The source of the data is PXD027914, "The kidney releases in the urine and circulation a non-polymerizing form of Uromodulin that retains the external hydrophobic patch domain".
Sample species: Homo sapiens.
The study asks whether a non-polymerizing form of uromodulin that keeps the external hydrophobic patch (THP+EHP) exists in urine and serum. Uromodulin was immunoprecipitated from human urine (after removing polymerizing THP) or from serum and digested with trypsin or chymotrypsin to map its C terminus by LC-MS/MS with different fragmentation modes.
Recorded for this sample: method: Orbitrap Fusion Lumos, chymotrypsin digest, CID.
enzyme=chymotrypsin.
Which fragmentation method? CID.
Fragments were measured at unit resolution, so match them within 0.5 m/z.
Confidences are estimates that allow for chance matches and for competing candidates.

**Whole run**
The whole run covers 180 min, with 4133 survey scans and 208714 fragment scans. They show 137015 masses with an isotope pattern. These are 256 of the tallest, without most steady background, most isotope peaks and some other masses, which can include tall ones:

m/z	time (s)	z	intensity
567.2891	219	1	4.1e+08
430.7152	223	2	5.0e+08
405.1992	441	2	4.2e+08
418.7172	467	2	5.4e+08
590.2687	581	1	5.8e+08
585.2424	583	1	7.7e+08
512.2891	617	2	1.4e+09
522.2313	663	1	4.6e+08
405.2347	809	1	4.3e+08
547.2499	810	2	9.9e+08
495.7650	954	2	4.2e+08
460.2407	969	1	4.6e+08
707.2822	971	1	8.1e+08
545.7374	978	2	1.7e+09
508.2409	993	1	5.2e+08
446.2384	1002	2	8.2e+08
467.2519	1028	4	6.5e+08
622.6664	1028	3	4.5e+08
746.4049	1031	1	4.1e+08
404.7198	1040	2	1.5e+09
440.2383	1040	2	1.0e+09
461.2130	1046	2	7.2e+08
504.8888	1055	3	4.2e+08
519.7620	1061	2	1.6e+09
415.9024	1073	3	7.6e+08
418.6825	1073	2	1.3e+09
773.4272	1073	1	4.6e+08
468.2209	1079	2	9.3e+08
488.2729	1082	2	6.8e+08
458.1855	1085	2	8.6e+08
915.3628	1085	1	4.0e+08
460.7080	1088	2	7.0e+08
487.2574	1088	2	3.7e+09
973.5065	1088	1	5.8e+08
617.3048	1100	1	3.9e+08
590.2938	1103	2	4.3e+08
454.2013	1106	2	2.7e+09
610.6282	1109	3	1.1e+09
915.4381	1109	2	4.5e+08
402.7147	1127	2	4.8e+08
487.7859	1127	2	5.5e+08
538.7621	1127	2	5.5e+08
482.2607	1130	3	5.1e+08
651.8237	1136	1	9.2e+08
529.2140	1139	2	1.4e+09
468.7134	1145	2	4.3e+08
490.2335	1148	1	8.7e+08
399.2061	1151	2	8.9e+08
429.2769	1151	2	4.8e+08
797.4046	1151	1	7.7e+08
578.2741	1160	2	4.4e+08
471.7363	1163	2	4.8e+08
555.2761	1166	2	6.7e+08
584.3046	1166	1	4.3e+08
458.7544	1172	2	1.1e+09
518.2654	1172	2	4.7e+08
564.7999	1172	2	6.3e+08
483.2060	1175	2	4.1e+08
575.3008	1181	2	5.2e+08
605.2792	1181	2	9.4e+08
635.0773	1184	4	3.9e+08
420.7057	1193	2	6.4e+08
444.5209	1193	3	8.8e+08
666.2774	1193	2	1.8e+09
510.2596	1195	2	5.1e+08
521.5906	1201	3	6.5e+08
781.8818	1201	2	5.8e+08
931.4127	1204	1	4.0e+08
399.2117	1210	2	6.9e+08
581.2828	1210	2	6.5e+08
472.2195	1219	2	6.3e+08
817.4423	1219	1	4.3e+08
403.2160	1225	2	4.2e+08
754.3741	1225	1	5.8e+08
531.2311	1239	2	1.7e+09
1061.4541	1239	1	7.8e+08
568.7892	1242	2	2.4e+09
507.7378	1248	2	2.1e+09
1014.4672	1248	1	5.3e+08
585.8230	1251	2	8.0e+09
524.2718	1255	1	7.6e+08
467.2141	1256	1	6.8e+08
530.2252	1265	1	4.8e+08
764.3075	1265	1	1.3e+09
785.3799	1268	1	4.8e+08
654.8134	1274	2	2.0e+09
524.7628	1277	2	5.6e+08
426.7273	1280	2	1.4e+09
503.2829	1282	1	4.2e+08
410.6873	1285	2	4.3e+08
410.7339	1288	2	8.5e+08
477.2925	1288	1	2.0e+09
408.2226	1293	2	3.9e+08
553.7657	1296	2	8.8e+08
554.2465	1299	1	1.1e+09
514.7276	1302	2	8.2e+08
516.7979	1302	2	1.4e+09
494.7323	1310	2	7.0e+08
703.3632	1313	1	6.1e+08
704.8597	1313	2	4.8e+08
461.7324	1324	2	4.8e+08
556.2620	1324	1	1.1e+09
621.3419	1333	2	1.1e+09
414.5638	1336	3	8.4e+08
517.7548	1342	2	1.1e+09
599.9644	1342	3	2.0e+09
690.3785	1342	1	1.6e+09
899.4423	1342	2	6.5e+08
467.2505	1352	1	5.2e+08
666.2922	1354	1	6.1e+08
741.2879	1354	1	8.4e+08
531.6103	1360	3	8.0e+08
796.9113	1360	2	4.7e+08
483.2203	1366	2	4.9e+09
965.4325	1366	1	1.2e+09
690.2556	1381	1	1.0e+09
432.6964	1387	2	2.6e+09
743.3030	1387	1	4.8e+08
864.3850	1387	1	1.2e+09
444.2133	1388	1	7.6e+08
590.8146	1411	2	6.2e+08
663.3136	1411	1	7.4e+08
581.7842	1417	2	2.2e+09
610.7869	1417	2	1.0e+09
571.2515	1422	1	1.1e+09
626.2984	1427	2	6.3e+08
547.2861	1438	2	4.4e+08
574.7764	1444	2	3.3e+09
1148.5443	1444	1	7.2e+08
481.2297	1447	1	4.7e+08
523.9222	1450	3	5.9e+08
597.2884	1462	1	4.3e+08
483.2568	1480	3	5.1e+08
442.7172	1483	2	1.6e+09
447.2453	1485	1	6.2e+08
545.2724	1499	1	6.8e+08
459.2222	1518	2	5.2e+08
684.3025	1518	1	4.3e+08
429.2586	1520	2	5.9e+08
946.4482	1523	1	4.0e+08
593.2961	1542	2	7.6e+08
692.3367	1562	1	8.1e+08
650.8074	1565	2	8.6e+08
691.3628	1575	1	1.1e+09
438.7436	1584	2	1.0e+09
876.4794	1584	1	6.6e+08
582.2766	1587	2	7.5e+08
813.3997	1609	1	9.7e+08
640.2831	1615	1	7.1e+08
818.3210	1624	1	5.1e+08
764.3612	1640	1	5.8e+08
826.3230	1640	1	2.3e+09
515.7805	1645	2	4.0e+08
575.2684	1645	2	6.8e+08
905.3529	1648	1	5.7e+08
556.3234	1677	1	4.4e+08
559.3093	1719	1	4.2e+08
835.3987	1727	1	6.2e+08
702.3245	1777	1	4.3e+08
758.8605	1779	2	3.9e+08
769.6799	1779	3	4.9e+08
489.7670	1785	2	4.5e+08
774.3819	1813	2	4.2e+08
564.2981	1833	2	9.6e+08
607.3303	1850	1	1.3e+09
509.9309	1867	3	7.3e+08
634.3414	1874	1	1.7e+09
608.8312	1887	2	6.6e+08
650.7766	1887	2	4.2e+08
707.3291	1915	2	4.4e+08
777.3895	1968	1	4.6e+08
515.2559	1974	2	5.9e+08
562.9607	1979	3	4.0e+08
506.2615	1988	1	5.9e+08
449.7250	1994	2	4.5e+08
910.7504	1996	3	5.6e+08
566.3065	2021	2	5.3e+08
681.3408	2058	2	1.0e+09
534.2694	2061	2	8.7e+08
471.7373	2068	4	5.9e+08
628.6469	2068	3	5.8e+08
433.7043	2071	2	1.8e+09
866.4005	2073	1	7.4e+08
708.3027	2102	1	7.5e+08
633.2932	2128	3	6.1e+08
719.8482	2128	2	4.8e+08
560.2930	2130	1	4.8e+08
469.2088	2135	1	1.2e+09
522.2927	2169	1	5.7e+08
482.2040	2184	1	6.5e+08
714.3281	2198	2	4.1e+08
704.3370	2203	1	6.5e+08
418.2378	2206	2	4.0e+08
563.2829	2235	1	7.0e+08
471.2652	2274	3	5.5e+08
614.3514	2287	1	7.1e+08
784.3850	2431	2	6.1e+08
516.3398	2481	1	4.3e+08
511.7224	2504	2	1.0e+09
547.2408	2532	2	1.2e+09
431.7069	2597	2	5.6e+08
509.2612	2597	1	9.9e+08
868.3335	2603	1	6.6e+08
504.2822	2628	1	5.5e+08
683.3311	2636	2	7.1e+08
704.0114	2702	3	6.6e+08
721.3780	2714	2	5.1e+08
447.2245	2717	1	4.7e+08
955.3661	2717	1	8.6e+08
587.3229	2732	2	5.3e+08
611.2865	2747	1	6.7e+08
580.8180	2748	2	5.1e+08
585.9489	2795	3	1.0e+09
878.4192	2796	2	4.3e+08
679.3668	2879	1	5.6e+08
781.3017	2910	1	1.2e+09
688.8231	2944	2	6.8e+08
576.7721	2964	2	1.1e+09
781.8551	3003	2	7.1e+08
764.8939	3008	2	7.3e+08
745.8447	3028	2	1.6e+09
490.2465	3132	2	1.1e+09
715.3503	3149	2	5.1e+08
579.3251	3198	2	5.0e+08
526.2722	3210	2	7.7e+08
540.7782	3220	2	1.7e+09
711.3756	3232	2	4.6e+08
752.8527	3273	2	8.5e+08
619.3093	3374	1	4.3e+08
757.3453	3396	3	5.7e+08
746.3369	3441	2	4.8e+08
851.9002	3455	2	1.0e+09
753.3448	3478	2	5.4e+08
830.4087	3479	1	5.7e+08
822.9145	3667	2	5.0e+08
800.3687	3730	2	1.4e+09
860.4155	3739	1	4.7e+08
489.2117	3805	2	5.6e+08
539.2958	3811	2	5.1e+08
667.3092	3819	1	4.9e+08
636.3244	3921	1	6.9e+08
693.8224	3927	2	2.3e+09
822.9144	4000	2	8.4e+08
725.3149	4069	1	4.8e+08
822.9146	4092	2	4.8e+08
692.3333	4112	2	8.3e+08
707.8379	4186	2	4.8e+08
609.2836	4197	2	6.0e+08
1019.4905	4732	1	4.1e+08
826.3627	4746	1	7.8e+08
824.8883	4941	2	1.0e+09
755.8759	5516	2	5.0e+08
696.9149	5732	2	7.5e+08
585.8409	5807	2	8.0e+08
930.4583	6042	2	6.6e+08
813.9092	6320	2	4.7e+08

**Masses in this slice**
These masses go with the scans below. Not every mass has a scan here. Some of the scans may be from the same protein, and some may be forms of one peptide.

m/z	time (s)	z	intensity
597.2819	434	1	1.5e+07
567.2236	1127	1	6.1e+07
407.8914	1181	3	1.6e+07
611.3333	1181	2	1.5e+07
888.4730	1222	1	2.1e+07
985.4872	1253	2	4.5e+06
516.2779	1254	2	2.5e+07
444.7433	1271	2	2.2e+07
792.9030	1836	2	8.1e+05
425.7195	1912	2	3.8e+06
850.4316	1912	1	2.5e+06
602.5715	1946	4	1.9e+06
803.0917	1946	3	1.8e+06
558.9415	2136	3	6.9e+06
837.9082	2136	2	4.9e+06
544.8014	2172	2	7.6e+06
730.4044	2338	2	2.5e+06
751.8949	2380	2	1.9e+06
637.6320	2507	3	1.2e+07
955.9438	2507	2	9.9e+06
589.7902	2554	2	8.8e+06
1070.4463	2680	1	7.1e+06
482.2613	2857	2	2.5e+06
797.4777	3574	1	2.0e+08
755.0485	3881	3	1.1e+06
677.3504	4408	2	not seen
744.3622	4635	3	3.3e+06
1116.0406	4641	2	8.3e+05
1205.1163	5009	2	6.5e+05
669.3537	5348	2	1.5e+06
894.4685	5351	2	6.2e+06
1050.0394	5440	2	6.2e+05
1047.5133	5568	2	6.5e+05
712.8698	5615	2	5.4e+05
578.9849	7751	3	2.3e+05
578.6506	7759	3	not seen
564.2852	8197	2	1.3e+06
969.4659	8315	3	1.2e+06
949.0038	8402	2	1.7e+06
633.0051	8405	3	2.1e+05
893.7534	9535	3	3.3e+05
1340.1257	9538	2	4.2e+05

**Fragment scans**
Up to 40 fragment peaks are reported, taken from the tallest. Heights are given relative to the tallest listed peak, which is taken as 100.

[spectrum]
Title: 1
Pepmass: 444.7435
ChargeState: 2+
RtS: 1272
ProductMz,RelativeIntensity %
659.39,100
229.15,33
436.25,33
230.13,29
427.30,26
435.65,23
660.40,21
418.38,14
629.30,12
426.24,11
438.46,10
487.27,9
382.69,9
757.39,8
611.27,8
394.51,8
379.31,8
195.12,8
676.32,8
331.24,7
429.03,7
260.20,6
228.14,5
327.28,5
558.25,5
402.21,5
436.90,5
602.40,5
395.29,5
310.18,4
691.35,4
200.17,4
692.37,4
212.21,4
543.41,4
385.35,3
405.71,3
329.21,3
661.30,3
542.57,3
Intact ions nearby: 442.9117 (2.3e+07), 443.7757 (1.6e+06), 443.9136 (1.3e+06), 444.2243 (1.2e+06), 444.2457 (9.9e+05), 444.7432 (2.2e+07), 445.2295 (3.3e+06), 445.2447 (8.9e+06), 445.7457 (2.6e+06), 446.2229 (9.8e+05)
Matched peaks: 260.20 = y2 +KL; 331.24 = y3 +A; 487.27 = y5 +GV; 602.40 = y6 +D; 659.39 = y7 +G; 230.13 = b2 +TQ; 402.21 = b4 +GD; 558.25 = b6 +GV; 629.30 = b7 +A; 757.39 = b8 +K; 212.21 = b2-H2O; 611.27 = b7-H2O; 435.65 = parent-H2O(2+); 660.40 = y7 M+1
Possible identities: {"TQGDGVAKL": "confident, 99%"}
Protein: Complement C3 (C3, P01024)

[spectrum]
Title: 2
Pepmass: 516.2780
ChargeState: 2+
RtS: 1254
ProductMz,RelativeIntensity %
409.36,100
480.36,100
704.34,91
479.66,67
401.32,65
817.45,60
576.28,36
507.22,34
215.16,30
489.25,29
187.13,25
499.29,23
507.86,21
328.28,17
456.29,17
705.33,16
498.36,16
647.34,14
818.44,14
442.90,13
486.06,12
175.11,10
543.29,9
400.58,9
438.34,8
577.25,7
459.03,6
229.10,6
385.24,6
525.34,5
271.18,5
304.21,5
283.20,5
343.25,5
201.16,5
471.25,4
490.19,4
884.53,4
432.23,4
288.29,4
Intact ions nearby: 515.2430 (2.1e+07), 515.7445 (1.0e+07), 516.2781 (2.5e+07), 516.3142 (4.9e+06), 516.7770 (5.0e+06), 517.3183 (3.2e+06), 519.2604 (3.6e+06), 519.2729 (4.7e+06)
Matched peaks: 304.21 = y2 +RE; 432.23 = y3 +Q; 489.25 = y4 +G; 576.28 = y5 +S; 647.34 = y6 +A; 704.34 = y7 +G; 817.45 = y8 +I; 409.36 = y8(2+); 215.16 = b2 +TL; 328.28 = b3 +I; 385.24 = b4 +G; 456.29 = b5 +A; 543.29 = b6 +S; 884.53 = b9 +GQR; 442.90 = b9(2+); 471.25 = y4-H2O; 438.34 = b5-H2O; 525.34 = b6-H2O; 187.13 = a2; 507.22 = parent-H2O(2+); 490.19 = y4 M+1; 577.25 = y5 M+1; 705.33 = y7 M+1; 818.44 = y8 M+1
Possible identities: {"TLIGASGQRE": "confident, 99%"}
Protein: Complement C3 (C3, P01024)

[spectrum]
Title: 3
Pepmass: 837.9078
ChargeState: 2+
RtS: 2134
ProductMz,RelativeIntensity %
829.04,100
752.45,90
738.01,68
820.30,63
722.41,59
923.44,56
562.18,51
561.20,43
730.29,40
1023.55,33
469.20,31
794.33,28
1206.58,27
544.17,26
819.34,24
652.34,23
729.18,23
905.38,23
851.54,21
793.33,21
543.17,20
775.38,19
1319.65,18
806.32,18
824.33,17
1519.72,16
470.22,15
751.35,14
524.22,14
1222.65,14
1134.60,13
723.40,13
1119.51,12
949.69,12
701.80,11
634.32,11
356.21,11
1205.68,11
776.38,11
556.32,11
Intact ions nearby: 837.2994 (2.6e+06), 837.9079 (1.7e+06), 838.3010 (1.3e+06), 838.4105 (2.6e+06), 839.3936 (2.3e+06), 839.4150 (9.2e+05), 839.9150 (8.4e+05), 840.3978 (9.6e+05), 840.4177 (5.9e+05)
Matched peaks: 356.21 = y3 +TVH; 556.32 = y5 +TV; 752.45 = y7 +PV; 851.54 = y8 +V; 1023.55 = y10 +GD; 1222.65 = y12 +AQ; 738.01 = y14(2+) +HD; 524.22 = b5; 652.34 = b6 +Q; 824.33 = b8 +GD; 923.44 = b9 +V; 1119.51 = b11 +PV; 1319.65 = b13 +TV; 1519.72 = b15 +TV; 1134.60 = y11-NH3; 1205.68 = y12-NH3; 634.32 = b6-H2O; 806.32 = b8-H2O; 905.38 = b9-H2O; 829.04 = parent-H2O(2+)
Possible identities: {"EAHDAQGDVPVTVTVH": "confident, 99%"}
Protein: Complement C3 (C3, P01024)

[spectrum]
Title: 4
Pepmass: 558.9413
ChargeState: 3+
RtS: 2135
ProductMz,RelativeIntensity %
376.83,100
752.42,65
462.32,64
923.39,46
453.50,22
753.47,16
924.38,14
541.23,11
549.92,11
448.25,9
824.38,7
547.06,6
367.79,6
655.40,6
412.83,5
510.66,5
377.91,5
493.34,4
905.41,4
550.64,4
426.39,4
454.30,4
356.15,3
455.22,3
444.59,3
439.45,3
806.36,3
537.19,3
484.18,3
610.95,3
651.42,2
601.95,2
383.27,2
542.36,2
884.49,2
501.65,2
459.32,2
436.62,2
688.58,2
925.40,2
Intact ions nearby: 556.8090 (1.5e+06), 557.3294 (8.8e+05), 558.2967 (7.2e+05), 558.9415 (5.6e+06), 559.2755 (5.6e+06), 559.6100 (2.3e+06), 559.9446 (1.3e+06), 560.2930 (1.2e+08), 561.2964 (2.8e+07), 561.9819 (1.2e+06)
The same neutral mass as scan 3, in a different charge state and at about the same time. Shared peaks include scan 3's b8, b9, y3 and y7.
Matched peaks: 356.15 = y3 +TVH; 655.40 = y6 +VTV; 752.42 = y7 +P; 376.83 = y7(2+); 426.39 = y8(2+) +V; 824.38 = b8; 412.83 = b8(2+); 923.39 = b9 +V; 462.32 = b9(2+); 610.95 = b12(2+) +PVT; 806.36 = b8-H2O; 905.41 = b9-H2O; 453.50 = b9-H2O(2+) or b9-NH3(2+); 753.47 = y7 M+1; 924.38 = b9 M+1
Possible identities: {"EAHDAQGDVPVTVTVH": "fairly confident, 90%"}
Protein: Complement C3 (C3, P01024)

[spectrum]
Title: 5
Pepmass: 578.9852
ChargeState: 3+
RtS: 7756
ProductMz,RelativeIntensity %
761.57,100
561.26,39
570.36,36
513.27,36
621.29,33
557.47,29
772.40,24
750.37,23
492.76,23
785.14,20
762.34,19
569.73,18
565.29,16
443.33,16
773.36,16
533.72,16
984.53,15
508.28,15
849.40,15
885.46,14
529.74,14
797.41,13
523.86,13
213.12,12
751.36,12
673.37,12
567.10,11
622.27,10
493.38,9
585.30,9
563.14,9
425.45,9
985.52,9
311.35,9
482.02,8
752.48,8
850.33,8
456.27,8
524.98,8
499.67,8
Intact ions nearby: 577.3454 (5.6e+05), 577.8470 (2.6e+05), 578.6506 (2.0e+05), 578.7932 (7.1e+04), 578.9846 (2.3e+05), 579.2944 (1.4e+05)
Matched peaks: 621.29 = y5; 311.35 = y5(2+); 750.37 = y6 +E; 849.40 = y7 +V; 425.45 = y7(2+); 482.02 = y8(2+) +I; 761.57 = y13(2+); 213.12 = b2 +VL; 673.37 = b6; 772.40 = b7 +V; 885.46 = b8 +I; 443.33 = b8(2+); 984.53 = b9 +V; 492.76 = b9(2+); 557.47 = b10(2+) +E; 785.14 = b14(2+); 622.27 = y5 M+1; 751.36 = y6 M+1; 850.33 = y7 M+1; 985.52 = b9 M+1
Possible identities: {"VLPSFEVIVEPTEKF picked at isotope +1": "confident, 99%"}
Protein: Complement C3 (C3, P01024)

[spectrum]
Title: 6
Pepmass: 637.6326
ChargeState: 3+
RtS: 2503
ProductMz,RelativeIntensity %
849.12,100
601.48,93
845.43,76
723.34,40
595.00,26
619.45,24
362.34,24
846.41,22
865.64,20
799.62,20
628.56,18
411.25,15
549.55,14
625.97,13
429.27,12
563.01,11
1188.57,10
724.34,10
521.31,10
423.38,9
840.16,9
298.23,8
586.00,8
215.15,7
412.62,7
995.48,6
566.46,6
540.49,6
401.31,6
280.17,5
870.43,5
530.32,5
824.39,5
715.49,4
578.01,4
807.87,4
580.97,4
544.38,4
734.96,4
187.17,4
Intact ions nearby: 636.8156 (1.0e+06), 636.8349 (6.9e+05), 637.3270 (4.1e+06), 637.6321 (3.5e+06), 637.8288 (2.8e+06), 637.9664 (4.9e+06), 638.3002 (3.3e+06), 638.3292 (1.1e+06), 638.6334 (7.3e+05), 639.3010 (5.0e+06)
Matched peaks: 723.34 = y7; 362.34 = y7(2+); 824.39 = y8 +T; 412.62 = y8(2+); 521.31 = y10(2+) +GC[Carbamidomethyl]; 578.01 = y11(2+) +I; 799.62 = y15(2+); 849.12 = y16(2+) +V; 566.46 = y16(3+); 215.15 = b2 +DV; 870.43 = b8; 544.38 = b10(2+) +GC[Carbamidomethyl]; 1188.57 = b11 +T; 595.00 = b11(2+); 715.49 = b14(2+) +PGS; 807.87 = b16(2+) +GK; 865.64 = b17(2+) +D; 840.16 = y16-H2O(2+); 586.00 = b11-H2O(2+); 187.17 = a2; 724.34 = y7 M+1
Possible identities: {"DVVEKADIGC[Carbamidomethyl]TPGSGKDY": "confident, 99%"}
Protein: Complement C3 (C3, P01024)

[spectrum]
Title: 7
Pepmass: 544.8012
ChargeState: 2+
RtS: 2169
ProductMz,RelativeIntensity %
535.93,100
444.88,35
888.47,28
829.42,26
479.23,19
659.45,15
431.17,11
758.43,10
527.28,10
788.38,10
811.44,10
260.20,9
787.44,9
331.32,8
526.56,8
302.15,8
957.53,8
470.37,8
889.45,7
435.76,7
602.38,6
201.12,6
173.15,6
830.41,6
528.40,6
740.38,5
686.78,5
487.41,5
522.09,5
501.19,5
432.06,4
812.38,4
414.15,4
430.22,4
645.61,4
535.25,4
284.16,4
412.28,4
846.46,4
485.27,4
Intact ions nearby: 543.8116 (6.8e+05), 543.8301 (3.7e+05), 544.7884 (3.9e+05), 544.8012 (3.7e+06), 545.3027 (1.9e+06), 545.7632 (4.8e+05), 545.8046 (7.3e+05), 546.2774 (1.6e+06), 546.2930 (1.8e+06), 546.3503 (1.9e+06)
Compared with scan 1, the neutral mass is about 200.12 Da heavier. Shared peaks include scan 1's y2, y3 and y7. Shifted by that mass: scan 1's b2 to 430.22 (b4 here), b6 to 758.43 (b8 here), b7 to 829.42 (b9 here), b8 to 957.53 (b10 here).
Matched peaks: 260.20 = y2 +KL; 331.32 = y3 +A; 659.45 = y7; 787.44 = y8 +Q; 888.47 = y9 +T; 444.88 = y9(2+); 201.12 = b2 +SL; 302.15 = b3 +T; 430.22 = b4 +Q; 758.43 = b8; 829.42 = b9 +A; 957.53 = b10 +K; 479.23 = b10(2+); 284.16 = b3-H2O; 740.38 = b8-H2O; 811.44 = b9-H2O; 173.15 = a2; 535.93 = parent-H2O(2+); 830.41 = b9 M+1; 889.45 = y9 M+1
Possible identities: {"SLTQGDGVAKL": "confident, 99%"}
Protein: Complement C3 (C3, P01024)

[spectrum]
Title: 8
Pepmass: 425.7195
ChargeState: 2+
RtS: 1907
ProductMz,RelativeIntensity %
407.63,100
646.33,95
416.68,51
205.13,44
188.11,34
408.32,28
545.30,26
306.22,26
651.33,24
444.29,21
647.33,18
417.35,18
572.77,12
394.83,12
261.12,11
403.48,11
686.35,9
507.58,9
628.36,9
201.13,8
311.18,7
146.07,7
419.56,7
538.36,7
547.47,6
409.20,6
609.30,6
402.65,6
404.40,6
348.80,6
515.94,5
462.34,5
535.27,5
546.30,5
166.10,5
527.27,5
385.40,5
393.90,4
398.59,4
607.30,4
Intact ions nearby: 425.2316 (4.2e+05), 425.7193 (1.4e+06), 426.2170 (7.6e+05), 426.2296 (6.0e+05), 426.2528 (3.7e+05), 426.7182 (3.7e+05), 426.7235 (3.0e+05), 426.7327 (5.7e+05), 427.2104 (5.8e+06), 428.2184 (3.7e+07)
Matched peaks: 205.13 = y1 +W; 306.22 = y2 +T; 607.30 = y5 +SIT; 444.29 = b4; 545.30 = b5 +T; 646.33 = b6 +T; 188.11 = y1-NH3; 527.27 = b5-H2O; 628.36 = b6-H2O; 416.68 = parent-H2O(2+); 546.30 = b5 M+1; 647.33 = b6 M+1
Possible identities: {"KDSITTW": "confident, 99%"}
Protein: Complement C3 (C3, P01024)

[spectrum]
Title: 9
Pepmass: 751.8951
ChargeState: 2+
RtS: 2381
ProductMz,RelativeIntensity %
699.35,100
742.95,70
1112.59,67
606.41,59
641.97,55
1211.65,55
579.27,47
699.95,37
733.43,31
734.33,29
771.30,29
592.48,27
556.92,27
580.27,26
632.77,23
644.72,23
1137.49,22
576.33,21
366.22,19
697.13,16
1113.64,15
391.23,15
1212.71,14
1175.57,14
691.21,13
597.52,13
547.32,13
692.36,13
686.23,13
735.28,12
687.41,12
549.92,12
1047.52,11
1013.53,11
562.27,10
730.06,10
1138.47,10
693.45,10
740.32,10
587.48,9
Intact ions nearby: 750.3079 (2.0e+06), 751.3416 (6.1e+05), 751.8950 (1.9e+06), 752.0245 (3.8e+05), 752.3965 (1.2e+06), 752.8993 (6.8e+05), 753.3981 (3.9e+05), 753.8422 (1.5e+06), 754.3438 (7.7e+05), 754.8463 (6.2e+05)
Matched peaks: 391.23 = y4; 1047.52 = y10; 1175.57 = y12 +GA; 1013.53 = b10; 1112.59 = b11 +V; 556.92 = b11(2+); 1211.65 = b12 +V; 606.41 = b12(2+); 641.97 = b13(2+) +A; 699.35 = b14(2+) +D; 742.95 = parent-H2O(2+); 1113.64 = b11 M+1; 1212.71 = b12 M+1
Possible identities: {"TLIGASGQREVVADS": "confident, 99%"}
Protein: Complement C3 (C3, P01024)

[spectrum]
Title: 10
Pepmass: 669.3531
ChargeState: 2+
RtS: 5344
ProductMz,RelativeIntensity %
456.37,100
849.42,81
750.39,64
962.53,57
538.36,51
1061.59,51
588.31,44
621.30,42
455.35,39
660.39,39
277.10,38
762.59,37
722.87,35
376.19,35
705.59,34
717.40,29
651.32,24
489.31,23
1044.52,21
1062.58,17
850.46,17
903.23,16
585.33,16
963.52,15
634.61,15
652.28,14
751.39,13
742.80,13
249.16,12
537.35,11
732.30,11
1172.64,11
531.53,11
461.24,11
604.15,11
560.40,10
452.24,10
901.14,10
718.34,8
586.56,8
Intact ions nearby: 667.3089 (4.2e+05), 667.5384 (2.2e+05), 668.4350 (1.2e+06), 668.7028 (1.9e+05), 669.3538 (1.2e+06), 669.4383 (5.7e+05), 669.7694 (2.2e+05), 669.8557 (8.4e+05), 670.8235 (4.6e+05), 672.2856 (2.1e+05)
Matched peaks: 621.30 = y5; 750.39 = y6 +E; 849.42 = y7 +V; 962.53 = y8 +I; 1061.59 = y9 +V; 531.53 = y9(2+); 277.10 = b2 +FE; 376.19 = b3 +V; 489.31 = b4 +I; 588.31 = b5 +V; 717.40 = b6 +E; 1044.52 = b9 +PTE; 1172.64 = b10 +K; 732.30 = y6-H2O; 249.16 = a2; 461.24 = a4; 560.40 = a5; 660.39 = parent-H2O(2+); 718.34 = b6 M+1; 751.39 = y6 M+1; 850.46 = y7 M+1; 963.52 = y8 M+1; 1062.58 = y9 M+1
Possible identities: {"FEVIVEPTEKF": "confident, 99%"}
Protein: Complement C3 (C3, P01024)

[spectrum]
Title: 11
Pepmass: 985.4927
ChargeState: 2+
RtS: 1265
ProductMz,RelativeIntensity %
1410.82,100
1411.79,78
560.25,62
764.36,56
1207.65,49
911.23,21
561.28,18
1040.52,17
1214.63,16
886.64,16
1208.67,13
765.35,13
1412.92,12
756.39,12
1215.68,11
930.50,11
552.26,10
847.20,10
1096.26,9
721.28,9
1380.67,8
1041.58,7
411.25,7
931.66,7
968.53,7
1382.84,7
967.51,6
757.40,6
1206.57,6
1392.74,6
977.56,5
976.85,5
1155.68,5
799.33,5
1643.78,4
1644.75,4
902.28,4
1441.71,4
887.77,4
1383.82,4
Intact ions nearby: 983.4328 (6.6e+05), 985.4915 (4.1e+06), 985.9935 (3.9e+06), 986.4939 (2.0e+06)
Matched peaks: 560.25 = y5; 756.39 = y7 +PV; 1040.52 = y9 +RQ; 1155.68 = y10 +D; 1643.78 = y15; 886.64 = y16(2+) +K; 930.50 = b9; 1214.63 = b11 +RQ; 1410.82 = b13 +PV; 847.20 = b16(2+) +PGQ; 911.23 = b17(2+) +Q; 1392.74 = b13-H2O; 1382.84 = a13; 561.28 = y5 M+1; 757.40 = y7 M+1; 931.66 = b9 M+1; 1041.58 = y9 M+1; 1215.68 = b11 M+1; 1411.79 = b13 M+1; 1644.75 = y15 M+1
Possible identities: {"VVKSGQSEDRQPVPGQQM": "fairly confident, 90%"}
Protein: Complement C3 (C3, P01024)

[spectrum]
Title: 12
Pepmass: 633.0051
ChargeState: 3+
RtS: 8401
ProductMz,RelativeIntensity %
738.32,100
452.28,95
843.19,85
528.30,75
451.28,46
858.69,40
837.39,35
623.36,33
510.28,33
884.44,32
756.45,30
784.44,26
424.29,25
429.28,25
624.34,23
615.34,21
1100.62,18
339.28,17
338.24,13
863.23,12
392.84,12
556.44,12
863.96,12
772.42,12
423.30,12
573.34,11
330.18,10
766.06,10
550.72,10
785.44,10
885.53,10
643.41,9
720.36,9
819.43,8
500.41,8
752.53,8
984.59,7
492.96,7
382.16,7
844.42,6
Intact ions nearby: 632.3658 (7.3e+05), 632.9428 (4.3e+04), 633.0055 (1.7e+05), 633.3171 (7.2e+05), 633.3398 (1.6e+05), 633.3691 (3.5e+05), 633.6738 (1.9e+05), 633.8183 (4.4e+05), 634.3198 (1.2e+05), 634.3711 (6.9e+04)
Matched peaks: 784.44 = y6; 392.84 = y6(2+); 843.19 = y14(2+); 772.42 = b7; 984.59 = b9 +IV; 492.96 = b9(2+); 858.69 = b15(2+); 785.44 = y6 M+1
Possible identities: {"VLPSFEVIVEPTEKFY": "fairly confident, 90%"}
Protein: Complement C3 (C3, P01024)

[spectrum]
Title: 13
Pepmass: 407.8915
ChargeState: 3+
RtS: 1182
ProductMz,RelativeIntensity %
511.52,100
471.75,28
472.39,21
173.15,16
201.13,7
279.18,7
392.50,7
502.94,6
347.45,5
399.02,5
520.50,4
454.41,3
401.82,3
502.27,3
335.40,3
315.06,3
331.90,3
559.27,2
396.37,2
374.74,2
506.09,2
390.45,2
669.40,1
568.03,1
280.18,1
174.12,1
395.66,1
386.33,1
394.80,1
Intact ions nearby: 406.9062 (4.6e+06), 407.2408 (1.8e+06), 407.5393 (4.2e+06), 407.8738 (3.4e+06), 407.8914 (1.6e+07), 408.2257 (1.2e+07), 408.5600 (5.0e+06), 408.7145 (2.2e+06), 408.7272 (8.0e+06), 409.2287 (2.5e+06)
Matched peaks: 669.40 = y6; 454.41 = y8(2+) +TH; 511.52 = y9(2+) +N; 201.13 = b2 +SI; 315.06 = b3 +N; 502.27 = y9-H2O(2+); 173.15 = a2
Possible identities: {"SINTHPSQKPL": "fairly confident, 90%"}
Protein: Complement C3 (C3, P01024)

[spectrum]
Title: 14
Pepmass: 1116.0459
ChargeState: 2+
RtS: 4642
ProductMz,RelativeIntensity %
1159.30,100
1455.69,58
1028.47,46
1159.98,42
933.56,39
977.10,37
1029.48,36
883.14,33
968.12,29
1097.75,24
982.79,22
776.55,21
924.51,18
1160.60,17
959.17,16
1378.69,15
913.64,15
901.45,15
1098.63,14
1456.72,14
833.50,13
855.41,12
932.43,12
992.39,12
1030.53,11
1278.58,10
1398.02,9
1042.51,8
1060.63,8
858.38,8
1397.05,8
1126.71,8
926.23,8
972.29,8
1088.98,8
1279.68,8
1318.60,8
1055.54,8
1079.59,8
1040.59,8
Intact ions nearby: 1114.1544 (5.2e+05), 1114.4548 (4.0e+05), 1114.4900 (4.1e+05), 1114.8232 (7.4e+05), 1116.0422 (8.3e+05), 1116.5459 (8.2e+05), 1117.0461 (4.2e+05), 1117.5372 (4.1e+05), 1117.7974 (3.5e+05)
Matched peaks: 776.55 = y7; 1318.60 = y12; 913.64 = b9; 1042.51 = b10 +E; 1455.69 = b14; 883.14 = b17(2+) +PIV; 933.56 = b18(2+) +T; 977.10 = b19(2+) +S; 1456.72 = b14 M+1
Possible identities: {"HSGSDMVQAERSGIPIVTSPY": "fairly confident, 90%"}
Protein: Complement C3 (C3, P01024)

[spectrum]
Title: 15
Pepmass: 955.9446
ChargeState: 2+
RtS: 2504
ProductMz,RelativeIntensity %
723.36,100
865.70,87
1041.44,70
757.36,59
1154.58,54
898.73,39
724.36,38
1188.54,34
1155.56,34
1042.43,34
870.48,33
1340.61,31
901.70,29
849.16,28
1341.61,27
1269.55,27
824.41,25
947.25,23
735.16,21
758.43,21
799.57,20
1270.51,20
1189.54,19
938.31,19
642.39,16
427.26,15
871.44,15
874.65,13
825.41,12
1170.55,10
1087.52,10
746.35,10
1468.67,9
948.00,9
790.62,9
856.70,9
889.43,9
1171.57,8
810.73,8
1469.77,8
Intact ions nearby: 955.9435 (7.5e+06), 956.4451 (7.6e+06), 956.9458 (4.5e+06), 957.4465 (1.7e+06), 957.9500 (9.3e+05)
Same neutral mass as scan 6, at another charge and at about the same time. Recurring here: scan 6's b8, b11, b17(2+), y7, y8, y15(2+) and y16(2+).
Matched peaks: 723.36 = y7; 824.41 = y8 +T; 1041.44 = y10 +GC[Carbamidomethyl]; 1154.58 = y11 +I; 1269.55 = y12 +D; 1340.61 = y13 +A; 1468.67 = y14 +K; 799.57 = y15(2+) +E; 849.16 = y16(2+) +V; 898.73 = y17(2+) +V; 642.39 = b6; 757.36 = b7 +D; 870.48 = b8 +I; 1087.52 = b10 +GC[Carbamidomethyl]; 1188.54 = b11 +T; 865.70 = b17(2+); 790.62 = y15-H2O(2+); 889.43 = y17-H2O(2+); 1170.55 = b11-H2O; 735.16 = y14(2+) or b15-H2O(2+); 947.25 = parent-H2O(2+); 724.36 = y7 M+1; 758.43 = b7 M+1; 825.41 = y8 M+1; 871.44 = b8 M+1; 1042.43 = y10 M+1; 1155.56 = y11 M+1; 1189.54 = b11 M+1; 1270.51 = y12 M+1; 1341.61 = y13 M+1
Possible identities: {"DVVEKADIGC[Carbamidomethyl]TPGSGKDY": "confident, 99%"}
Protein: Complement C3 (C3, P01024)

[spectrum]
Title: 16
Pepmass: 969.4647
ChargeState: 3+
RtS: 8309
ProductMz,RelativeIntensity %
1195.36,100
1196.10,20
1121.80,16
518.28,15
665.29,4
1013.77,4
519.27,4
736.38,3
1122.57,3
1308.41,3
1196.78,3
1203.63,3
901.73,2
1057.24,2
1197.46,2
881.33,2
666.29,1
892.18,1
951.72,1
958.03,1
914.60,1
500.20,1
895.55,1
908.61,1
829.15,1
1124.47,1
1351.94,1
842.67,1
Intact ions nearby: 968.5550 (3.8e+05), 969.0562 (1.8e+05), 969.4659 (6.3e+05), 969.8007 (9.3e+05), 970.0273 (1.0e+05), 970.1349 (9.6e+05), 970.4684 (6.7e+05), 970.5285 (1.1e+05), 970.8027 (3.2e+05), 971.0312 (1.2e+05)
Matched peaks: 518.28 = y4; 665.29 = y5 +F; 1013.77 = b18(2+); 1057.24 = b19(2+) +S; 1121.80 = b20(2+) +E; 1195.36 = b21(2+) +F; 1308.41 = b23(2+) +PE; 666.29 = y5 M+1
Possible identities: {"ARSNLDEDIIAEENIVSRSEFPESW": "fairly confident, 90%"}
Protein: Complement C3 (C3, P01024)

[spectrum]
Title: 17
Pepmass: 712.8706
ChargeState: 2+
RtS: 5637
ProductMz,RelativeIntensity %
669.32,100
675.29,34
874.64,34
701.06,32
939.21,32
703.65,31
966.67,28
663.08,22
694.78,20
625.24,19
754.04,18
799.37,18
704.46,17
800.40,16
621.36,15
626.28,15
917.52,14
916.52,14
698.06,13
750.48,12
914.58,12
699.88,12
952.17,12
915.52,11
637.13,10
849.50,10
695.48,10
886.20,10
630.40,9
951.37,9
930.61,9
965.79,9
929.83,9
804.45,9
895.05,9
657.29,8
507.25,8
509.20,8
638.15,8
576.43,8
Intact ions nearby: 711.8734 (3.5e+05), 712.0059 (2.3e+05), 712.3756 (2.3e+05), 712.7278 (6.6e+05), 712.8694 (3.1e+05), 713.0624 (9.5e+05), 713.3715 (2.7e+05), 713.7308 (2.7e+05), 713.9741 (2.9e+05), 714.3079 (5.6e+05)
Compared with scan 10, this peptide measures about 87.03 Da heavier. Shared peaks include scan 10's y5, y6 and y7. Shifted by that mass: scan 10's b4 to 576.43 (b5 here), b5 to 675.29 (b6 here), b6 to 804.45 (b7 here).
Matched peaks: 621.36 = y5; 750.48 = y6 +E; 849.50 = y7 +V; 669.32 = y11(2+); 576.43 = b5; 675.29 = b6 +V; 804.45 = b7 +E; 507.25 = y4-NH3; 657.29 = b6-H2O; 703.65 = parent-H2O(2+)
Possible identities: {"SFEVIVEPTEKF": "fairly confident, 90%"}
Protein: Complement C3 (C3, P01024)

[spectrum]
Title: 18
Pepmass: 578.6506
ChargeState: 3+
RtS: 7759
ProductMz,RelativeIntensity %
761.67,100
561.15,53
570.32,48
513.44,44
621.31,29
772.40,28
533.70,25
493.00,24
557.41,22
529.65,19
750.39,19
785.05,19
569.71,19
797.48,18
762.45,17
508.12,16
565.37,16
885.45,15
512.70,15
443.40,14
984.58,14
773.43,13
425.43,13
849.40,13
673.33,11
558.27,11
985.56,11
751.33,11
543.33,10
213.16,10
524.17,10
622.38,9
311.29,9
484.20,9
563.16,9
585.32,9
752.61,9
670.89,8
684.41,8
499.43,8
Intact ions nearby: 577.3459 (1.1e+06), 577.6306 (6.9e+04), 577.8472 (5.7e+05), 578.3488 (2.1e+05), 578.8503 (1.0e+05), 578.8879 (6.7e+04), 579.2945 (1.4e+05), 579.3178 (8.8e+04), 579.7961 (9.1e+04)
Relative to scan 12, the neutral mass is about 163.06 Da lighter. Recurring here: that scan's b7, b9 and b9(2+). Shifted by that mass, divided by the ion's charge: that scan's y6 to 621.31 (y5 here), y6(2+) to 311.29 (y5(2+) here), y14(2+) to 761.67 (y13(2+) here).
Matched peaks: 524.17 = y4; 621.31 = y5 +P; 311.29 = y5(2+); 750.39 = y6 +E; 849.40 = y7 +V; 425.43 = y7(2+); 761.67 = y13(2+); 213.16 = b2 +VL; 673.33 = b6; 772.40 = b7 +V; 885.45 = b8 +I; 443.40 = b8(2+); 984.58 = b9 +V; 493.00 = b9(2+); 557.41 = b10(2+) +E; 785.05 = b14(2+); 622.38 = y5 M+1; 751.33 = y6 M+1; 773.43 = b7 M+1; 985.56 = b9 M+1
Possible identities: {"VLPSFEVIVEPTEKF": "confident, 99%"}
Protein: Complement C3 (C3, P01024)

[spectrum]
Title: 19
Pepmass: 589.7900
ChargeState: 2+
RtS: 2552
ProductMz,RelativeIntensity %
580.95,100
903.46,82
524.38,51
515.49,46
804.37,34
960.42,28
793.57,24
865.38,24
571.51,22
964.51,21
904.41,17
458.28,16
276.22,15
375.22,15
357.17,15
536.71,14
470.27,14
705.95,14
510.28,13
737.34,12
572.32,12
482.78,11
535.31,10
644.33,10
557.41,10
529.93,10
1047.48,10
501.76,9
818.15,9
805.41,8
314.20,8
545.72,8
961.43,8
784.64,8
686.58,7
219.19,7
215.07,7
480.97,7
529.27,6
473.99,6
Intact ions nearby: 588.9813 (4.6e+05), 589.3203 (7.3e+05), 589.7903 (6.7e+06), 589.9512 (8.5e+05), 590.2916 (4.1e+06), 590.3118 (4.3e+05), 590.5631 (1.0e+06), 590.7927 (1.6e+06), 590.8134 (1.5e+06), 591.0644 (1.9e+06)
Matched peaks: 219.19 = y2 +SL; 276.22 = y3 +G; 375.22 = y4 +V; 535.31 = y5 +C[Carbamidomethyl]; 737.34 = y7 +DS; 865.38 = y8 +K; 964.51 = y9 +V; 482.78 = y9(2+); 215.07 = b2 +VD; 314.20 = b3 +V; 557.41 = b5 +KD; 644.33 = b6 +S; 804.37 = b7 +C[Carbamidomethyl]; 903.46 = b8 +V; 960.42 = b9 +G; 480.97 = b9(2+); 1047.48 = b10 +S; 524.38 = b10(2+); 357.17 = y4-H2O; 473.99 = y9-H2O(2+); 515.49 = b10-H2O(2+); 529.27 = a5; 580.95 = parent-H2O(2+); 805.41 = b7 M+1; 904.41 = b8 M+1; 961.43 = b9 M+1
Possible identities: {"VDVKDSC[Carbamidomethyl]VGSL": "confident, 99%"}
Protein: Complement C3 (C3, P01024)

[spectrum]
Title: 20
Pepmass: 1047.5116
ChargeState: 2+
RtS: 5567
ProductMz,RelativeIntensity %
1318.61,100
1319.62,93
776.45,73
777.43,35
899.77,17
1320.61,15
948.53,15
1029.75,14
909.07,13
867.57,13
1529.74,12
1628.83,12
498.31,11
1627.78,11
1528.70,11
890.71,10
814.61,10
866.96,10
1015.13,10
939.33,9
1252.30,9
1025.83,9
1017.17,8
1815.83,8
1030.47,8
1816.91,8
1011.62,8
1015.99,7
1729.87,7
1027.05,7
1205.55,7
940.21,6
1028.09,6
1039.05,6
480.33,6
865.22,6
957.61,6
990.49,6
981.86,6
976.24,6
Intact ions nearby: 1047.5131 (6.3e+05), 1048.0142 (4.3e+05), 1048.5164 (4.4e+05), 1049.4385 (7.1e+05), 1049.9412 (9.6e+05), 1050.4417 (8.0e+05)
Matched peaks: 776.45 = y7; 1205.55 = b12; 1528.70 = b15 +IPI; 1627.78 = b16 +V; 814.61 = b16(2+); 1815.83 = b18 +TS; 1729.87 = y16-H2O; 1318.61 = y12 or b13; 777.43 = y7 M+1; 1529.74 = b15 M+1; 1628.83 = b16 M+1; 1816.91 = b18 M+1
Possible identities: {"SGSDMVQAERSGIPIVTSPY": "leaning, 80%"}
Protein: Complement C3 (C3, P01024), if the peptide is right

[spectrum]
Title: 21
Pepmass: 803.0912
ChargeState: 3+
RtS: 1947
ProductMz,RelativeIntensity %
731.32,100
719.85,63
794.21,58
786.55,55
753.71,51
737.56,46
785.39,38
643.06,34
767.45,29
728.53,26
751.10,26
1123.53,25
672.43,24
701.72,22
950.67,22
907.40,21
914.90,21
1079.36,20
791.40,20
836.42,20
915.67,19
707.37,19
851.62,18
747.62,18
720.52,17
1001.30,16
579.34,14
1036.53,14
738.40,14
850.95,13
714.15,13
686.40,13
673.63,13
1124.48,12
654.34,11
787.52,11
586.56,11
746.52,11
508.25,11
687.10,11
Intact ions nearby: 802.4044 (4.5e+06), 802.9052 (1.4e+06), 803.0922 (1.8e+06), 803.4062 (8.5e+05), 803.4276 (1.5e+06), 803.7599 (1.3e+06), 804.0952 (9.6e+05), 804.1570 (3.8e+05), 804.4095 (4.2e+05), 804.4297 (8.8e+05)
Matched peaks: 508.25 = y4; 579.34 = y5 +A; 707.37 = y6 +Q; 836.42 = y7 +E; 907.40 = y8 +A; 1036.53 = y9 +E; 1123.53 = y10 +S; 747.62 = y13(2+) +QEL; 586.56 = b10(2+); 643.06 = b11(2+) +L; 686.40 = b12(2+) +S; 751.10 = b13(2+) +E; 850.95 = b15(2+) +AE; 950.67 = b17(2+) +QA; 1001.30 = b18(2+) +T; 1079.36 = b19(2+) +R; 719.85 = b19(3+); 753.71 = b20(3+) +T; 786.55 = b7 or b14(2+); 1124.48 = y10 M+1
Possible identities: {"SITVRTKKQELSEAEQATRTM": "confident, 99%"}
Protein: Complement C3 (C3, P01024)

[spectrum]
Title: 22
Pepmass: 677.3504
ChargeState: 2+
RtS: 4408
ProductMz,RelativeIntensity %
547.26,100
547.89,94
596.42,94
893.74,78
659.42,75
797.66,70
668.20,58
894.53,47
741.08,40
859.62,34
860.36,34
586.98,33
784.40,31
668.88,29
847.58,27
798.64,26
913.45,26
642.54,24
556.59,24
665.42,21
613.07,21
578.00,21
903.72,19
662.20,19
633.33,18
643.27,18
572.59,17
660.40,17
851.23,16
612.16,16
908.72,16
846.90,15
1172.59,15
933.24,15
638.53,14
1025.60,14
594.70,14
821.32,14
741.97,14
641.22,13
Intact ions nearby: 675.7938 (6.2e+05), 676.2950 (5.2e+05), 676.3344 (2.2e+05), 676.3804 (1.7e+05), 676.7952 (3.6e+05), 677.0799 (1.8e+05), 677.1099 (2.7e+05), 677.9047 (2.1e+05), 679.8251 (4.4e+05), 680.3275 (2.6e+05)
Matched peaks: 784.40 = y6; 913.45 = y7 +E; 613.07 = y10(2+) +VIV; 1025.60 = b9; 1172.59 = b10 +F; 586.98 = b10(2+); 668.20 = parent-H2O(2+)
Possible identities: {"EVIVEPTEKFY": "tentative, 40%"}
Protein: Complement C3 (C3, P01024), if the peptide is right

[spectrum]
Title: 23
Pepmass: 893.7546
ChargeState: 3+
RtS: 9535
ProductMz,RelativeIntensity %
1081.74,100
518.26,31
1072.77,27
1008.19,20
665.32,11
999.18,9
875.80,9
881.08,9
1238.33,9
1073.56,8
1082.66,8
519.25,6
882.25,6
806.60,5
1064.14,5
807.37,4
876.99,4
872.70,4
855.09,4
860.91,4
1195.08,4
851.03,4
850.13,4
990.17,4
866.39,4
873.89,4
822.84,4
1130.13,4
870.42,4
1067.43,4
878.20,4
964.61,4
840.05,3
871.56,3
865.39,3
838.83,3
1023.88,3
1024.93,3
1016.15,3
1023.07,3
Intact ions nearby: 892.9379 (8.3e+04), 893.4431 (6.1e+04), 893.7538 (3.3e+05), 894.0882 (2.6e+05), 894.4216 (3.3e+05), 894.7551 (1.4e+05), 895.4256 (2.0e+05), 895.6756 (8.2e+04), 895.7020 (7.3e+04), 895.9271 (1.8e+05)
Against scan 16, the neutral mass is about 227.13 Da lighter. The peaks in common include that scan's y4 and y5. Moved by the same mass, divided by the ion's charge: that scan's b20(2+) to 1008.19 (b18(2+) here), b21(2+) to 1081.74 (b19(2+) here).
Matched peaks: 518.26 = y4; 665.32 = y5 +F; 855.09 = y14(2+); 1008.19 = b18(2+); 1081.74 = b19(2+) +F; 1130.13 = b20(2+) +P; 1238.33 = b22(2+) +ES; 999.18 = b18-H2O(2+); 1072.77 = b19-H2O(2+)
Possible identities: {"SNLDEDIIAEENIVSRSEFPESW": "fairly confident, 90%"}
Protein: Complement C3 (C3, P01024)

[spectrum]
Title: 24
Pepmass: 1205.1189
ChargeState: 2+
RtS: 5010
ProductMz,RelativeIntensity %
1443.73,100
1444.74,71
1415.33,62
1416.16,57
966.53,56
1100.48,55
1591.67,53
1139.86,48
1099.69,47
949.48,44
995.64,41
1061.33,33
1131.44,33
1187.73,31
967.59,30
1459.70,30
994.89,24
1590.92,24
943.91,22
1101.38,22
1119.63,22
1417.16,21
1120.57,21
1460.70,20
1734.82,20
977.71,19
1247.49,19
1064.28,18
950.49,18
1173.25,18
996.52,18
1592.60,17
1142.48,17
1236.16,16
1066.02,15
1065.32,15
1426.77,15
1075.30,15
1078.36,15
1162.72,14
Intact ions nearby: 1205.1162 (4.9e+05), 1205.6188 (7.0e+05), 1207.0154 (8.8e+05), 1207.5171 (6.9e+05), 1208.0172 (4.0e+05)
Matched peaks: 1119.63 = y10; 1247.49 = y11 +K; 1443.73 = y13 +PV; 977.71 = y18(2+); 966.53 = b9; 1162.72 = b11 +PV; 1139.86 = b21(2+); 1426.77 = y13-NH3; 949.48 = b9-NH3; 950.49 = b9-NH3 M+1; 967.59 = b9 M+1; 1444.74 = y13 M+1
Possible identities: {"VNIENPEGIPVKQDSLSSQNQL": "fairly confident, 90%"}
Protein: Complement C3 (C3, P01024)

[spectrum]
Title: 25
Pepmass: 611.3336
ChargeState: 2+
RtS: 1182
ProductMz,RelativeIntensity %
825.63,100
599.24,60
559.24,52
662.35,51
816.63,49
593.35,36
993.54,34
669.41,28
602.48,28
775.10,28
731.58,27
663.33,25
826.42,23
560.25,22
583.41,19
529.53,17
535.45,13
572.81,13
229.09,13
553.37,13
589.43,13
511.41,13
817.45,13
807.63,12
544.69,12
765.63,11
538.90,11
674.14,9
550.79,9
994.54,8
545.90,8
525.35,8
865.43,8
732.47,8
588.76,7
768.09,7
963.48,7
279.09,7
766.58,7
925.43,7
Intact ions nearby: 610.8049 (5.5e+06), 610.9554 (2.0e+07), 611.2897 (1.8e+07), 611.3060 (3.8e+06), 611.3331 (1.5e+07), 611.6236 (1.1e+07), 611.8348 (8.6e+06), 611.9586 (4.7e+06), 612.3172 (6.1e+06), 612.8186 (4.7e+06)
Matched peaks: 229.09 = y2 +PL; 669.41 = y6; 511.41 = y9(2+) +NTH; 553.37 = b5; 865.43 = b8 +PSQ; 993.54 = b9 +K; 602.48 = parent-H2O(2+); 994.54 = b9 M+1
Possible identities: {"SINTHPSQKPL": "confident, 99%"}
Protein: Complement C3 (C3, P01024)

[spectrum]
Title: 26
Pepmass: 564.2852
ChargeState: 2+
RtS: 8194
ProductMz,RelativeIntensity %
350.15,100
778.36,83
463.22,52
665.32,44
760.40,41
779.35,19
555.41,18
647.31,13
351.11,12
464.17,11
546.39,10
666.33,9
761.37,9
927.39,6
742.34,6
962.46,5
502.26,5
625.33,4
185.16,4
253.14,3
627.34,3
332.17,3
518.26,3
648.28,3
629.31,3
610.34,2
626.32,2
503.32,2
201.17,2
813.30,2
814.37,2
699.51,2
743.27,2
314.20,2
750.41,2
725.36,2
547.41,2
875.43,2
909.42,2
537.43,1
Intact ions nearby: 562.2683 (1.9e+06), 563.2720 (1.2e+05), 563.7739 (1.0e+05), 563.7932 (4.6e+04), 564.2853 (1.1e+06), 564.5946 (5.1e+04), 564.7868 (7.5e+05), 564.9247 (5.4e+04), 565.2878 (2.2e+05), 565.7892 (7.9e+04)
Matched peaks: 253.14 = y2 +SF; 350.15 = y3 +P; 463.22 = y4 +I; 610.34 = y5 +F; 927.39 = y8 +TTD; 201.17 = b2 +SI; 518.26 = b5 +TTD; 665.32 = b6 +F; 778.36 = b7 +I; 875.43 = b8 +P; 962.46 = b9 +S; 332.17 = y3-H2O; 909.42 = y8-H2O; 647.31 = b6-H2O; 760.40 = b7-H2O; 555.41 = parent-H2O(2+); 351.11 = y3 M+1; 464.17 = y4 M+1; 666.33 = b6 M+1; 761.37 = b7-H2O M+1; 779.35 = b7 M+1
Possible identities: {"SITTDFIPSF": "confident, 99%"}
Protein: Complement C3 (C3, P01024)

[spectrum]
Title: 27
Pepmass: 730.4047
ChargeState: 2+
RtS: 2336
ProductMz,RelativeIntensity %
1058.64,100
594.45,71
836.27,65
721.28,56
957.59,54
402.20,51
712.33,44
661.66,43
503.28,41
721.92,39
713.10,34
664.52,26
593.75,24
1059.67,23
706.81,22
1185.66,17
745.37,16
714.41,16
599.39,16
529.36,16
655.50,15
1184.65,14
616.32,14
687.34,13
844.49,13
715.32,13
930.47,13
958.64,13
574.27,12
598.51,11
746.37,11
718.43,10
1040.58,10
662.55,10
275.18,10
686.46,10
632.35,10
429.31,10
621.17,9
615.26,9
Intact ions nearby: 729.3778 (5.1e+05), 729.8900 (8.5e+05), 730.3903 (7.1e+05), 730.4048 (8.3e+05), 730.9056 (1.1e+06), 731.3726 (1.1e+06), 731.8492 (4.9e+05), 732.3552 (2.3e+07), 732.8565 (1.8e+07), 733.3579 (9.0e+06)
Matched peaks: 402.20 = y4; 503.28 = y5 +T; 616.32 = y6 +L; 745.37 = b7; 844.49 = b8 +V; 957.59 = b9 +L; 1058.64 = b10 +T; 664.52 = b13(2+) +PAT; 599.39 = y6-NH3; 1040.58 = b10-H2O; 721.28 = parent-H2O(2+); 958.64 = b9 M+1; 1059.67 = b10 M+1
Possible identities: {"VLSSEKTVLTPATN": "fairly confident, 90%"}
Protein: Complement C3 (C3, P01024)

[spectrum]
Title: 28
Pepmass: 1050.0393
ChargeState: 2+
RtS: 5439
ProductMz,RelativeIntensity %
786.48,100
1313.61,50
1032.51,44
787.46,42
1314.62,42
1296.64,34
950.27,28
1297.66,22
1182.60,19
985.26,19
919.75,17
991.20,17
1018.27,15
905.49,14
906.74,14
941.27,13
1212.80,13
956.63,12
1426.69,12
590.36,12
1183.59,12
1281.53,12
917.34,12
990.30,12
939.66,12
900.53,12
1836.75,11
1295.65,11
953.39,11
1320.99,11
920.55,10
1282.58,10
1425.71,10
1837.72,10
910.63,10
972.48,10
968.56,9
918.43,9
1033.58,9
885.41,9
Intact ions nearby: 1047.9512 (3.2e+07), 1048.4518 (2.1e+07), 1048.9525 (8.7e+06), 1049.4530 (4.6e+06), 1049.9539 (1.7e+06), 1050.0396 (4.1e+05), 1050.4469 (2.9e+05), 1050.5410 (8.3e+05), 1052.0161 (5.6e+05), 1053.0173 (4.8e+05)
Matched peaks: 590.36 = y5; 786.48 = y7 +PV; 956.63 = y9 +GI; 1182.60 = y11 +PE; 1296.64 = y12 +N; 1425.71 = y13 +E; 950.27 = y17(2+); 917.34 = b8; 1313.61 = b12; 900.53 = b8-NH3; 1295.65 = b12-H2O; 787.46 = y7 M+1; 1297.66 = y12 M+1; 1314.62 = b12 M+1
Possible identities: {"TVM[Oxidation]VNIENPEGIPVKQDSL": "fairly confident, 90%"}
Protein: Complement C3 (C3, P01024)

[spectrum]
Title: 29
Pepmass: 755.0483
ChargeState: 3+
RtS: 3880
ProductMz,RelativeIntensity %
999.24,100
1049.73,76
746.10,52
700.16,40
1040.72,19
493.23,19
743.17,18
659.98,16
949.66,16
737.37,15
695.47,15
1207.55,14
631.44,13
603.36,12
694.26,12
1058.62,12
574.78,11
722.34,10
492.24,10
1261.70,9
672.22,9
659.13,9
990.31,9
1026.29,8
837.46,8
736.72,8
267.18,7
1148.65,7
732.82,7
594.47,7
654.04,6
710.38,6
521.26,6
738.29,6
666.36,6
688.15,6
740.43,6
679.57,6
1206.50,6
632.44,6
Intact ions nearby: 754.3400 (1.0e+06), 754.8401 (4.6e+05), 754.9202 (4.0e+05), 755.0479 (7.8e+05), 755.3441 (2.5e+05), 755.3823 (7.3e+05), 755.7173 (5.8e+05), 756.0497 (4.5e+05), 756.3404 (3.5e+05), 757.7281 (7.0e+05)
Matched peaks: 267.18 = y2 +TF; 603.36 = y11(2+); 654.04 = y12(2+) +T; 710.38 = y13(2+) +L; 1026.29 = y19(2+); 1058.62 = b10; 949.66 = b18(2+); 999.24 = b19(2+) +V; 1049.73 = b20(2+) +T; 700.16 = b20(3+); 594.47 = y11-H2O(2+); 722.34 = b14(2+) or y20(3+); 1040.72 = b20-H2O(2+) or b10-H2O
Possible identities: {"VLSSEKTVLTPATN[Deamidated]HM[Oxidation]GNVTF": "tentative, 50%", "VLSSEKTVLTPATNHM[Oxidation]GN[Deamidated]VTF": "doubtful, 35%"}
Protein: Complement C3 (C3, P01024)

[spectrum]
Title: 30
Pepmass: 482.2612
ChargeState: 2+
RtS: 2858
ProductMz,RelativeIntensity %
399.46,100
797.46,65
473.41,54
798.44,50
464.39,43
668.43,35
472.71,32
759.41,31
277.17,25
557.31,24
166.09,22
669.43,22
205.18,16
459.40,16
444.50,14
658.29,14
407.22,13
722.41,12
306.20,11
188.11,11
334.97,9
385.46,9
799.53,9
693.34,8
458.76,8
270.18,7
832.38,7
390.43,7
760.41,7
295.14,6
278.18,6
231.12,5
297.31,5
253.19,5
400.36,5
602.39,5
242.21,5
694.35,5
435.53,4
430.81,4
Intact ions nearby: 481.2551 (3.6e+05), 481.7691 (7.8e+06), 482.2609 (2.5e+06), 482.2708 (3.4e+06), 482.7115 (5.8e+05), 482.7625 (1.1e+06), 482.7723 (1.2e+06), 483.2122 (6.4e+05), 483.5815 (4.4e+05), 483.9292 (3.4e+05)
Relative to scan 8, the neutral mass is about 113.08 Da heavier. Recurring here: scan 8's y1 and y2. Moved by the same mass: that scan's b4 to 557.31 (b5 here), b5 to 658.29 (b6 here), b6 to 759.41 (b7 here).
Matched peaks: 205.18 = y1 +W; 306.20 = y2 +T; 407.22 = y3 +T; 722.41 = y6 +DSI; 242.21 = b2 +LK; 557.31 = b5 +DSI; 658.29 = b6 +T; 759.41 = b7 +T; 188.11 = y1-NH3; 832.38 = y7-H2O; 473.41 = parent-H2O(2+); 760.41 = b7 M+1
Possible identities: {"LKDSITTW": "fairly confident, 90%"}
Protein: Complement C3 (C3, P01024)

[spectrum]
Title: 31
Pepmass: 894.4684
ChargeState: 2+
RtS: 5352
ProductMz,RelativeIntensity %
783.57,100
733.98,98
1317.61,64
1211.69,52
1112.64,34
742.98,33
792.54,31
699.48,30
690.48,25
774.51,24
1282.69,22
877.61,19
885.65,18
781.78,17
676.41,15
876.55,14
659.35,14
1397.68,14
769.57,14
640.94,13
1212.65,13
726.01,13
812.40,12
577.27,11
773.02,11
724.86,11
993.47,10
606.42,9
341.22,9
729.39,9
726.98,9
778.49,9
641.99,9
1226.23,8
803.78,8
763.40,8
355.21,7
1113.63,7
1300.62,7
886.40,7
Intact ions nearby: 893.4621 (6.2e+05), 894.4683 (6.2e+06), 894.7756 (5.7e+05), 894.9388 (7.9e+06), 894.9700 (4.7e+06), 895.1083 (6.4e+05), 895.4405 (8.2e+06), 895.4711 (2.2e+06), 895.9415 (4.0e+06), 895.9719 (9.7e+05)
Relative to scan 9, this peptide measures about 285.15 Da heavier. Shared peaks include scan 9's b11, b12, b12(2+) and b14(2+). Moved by the same mass: scan 9's y4 to 676.41 (y6 here).
Matched peaks: 577.27 = y5; 676.41 = y6 +V; 1112.64 = b11; 1211.69 = b12 +V; 606.42 = b12(2+); 1282.69 = b13 +A; 1397.68 = b14 +D; 699.48 = b14(2+); 742.98 = b15(2+) +S; 792.54 = b16(2+) +V; 659.35 = y6-NH3; 886.40 = y8-H2O; 778.49 = y15-H2O(2+); 783.57 = b16-H2O(2+); 885.65 = parent-H2O(2+); 1113.63 = b11 M+1; 1212.65 = b12 M+1
Possible identities: {"TLIGASGQREVVADSVW": "fairly confident, 90%"}
Protein: Complement C3 (C3, P01024)

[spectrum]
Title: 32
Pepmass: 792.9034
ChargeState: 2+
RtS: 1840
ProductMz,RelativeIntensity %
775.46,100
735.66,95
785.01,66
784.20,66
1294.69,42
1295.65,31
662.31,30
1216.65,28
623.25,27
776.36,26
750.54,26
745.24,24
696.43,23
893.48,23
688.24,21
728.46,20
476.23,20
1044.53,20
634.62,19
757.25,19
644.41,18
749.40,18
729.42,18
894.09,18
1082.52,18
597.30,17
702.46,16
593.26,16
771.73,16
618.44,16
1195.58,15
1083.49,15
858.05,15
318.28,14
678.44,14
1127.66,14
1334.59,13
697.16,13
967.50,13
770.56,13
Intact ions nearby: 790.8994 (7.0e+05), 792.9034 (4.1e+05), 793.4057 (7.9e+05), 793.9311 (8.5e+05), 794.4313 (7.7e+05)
Matched peaks: 618.44 = y6; 735.66 = y14(2+); 967.50 = b9; 1082.52 = b10 +D; 1195.58 = b11 +L; 1294.69 = b12 +V; 593.26 = b6-H2O; 749.40 = b7-H2O; 1334.59 = b13-NH3; 784.20 = parent-H2O(2+); 1083.49 = b10 M+1; 1295.65 = b12 M+1
Possible identities: {"DGVQNPRAEDLVGKS": "fairly confident, 90%"}
Protein: Complement C3 (C3, P01024)

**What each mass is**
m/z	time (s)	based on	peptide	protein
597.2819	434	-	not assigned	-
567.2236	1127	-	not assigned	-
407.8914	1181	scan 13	SINTHPSQKPL	C3
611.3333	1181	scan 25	SINTHPSQKPL	C3
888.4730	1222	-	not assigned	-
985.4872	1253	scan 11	VVKSGQSEDRQPVPGQQM	C3
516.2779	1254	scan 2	TLIGASGQRE	C3
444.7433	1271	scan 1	TQGDGVAKL	C3
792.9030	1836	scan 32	DGVQNPRAEDLVGKS	C3
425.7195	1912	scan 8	KDSITTW	C3
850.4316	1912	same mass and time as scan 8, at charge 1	KDSITTW	C3
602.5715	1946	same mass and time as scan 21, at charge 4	SITVRTKKQELSEAEQATRTM	C3
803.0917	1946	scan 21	SITVRTKKQELSEAEQATRTM	C3
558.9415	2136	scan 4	EAHDAQGDVPVTVTVH	C3
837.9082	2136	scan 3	EAHDAQGDVPVTVTVH	C3
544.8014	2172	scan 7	SLTQGDGVAKL	C3
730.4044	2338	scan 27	VLSSEKTVLTPATN	C3
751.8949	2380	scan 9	TLIGASGQREVVADS	C3
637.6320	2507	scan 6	DVVEKADIGC[Carbamidomethyl]TPGSGKDY	C3
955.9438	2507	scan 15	DVVEKADIGC[Carbamidomethyl]TPGSGKDY	C3
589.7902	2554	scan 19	VDVKDSC[Carbamidomethyl]VGSL	C3
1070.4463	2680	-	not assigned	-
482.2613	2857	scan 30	LKDSITTW	C3
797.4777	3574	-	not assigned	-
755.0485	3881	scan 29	VLSSEKTVLTPATN[Deamidated]HM[Oxidation]GNVTF (site uncertain)	C3
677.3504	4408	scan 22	EVIVEPTEKFY (only a guess)	C3, if the peptide is right
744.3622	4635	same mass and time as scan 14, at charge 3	HSGSDMVQAERSGIPIVTSPY	C3
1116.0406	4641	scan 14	HSGSDMVQAERSGIPIVTSPY	C3
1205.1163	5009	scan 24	VNIENPEGIPVKQDSLSSQNQL	C3
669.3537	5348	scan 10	FEVIVEPTEKF	C3
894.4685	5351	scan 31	TLIGASGQREVVADSVW	C3
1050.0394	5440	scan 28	TVM[Oxidation]VNIENPEGIPVKQDSL	C3
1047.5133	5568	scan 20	SGSDMVQAERSGIPIVTSPY (uncertain)	C3, if the peptide is right
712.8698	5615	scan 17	SFEVIVEPTEKF	C3
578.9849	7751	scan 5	VLPSFEVIVEPTEKF picked at isotope +1	C3
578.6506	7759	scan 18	VLPSFEVIVEPTEKF	C3
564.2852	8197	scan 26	SITTDFIPSF	C3
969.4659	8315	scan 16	ARSNLDEDIIAEENIVSRSEFPESW	C3
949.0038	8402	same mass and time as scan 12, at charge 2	VLPSFEVIVEPTEKFY	C3
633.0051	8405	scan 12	VLPSFEVIVEPTEKFY	C3
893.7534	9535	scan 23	SNLDEDIIAEENIVSRSEFPESW	C3
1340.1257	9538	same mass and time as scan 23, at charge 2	SNLDEDIIAEENIVSRSEFPESW	C3

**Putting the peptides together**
- Scans 1, 2, 3, 4, 5, 6, 7, 8, 9, 10, 11, 12, 13, 14, 15, 16, 17, 18, 19, 21, 23, 24, 25, 26, 27, 28, 29, 30, 31 and 32: 26 peptides of Complement C3 (C3, P01024). These scans cover residues 45-60, 68-88, 162-186, 228-243, 309-323, 333-353, 399-441, 520-529, 536-581, 618-635, 747-771 and 795-802 of its 1663 residues. Scans 20 and 22 may belong here too.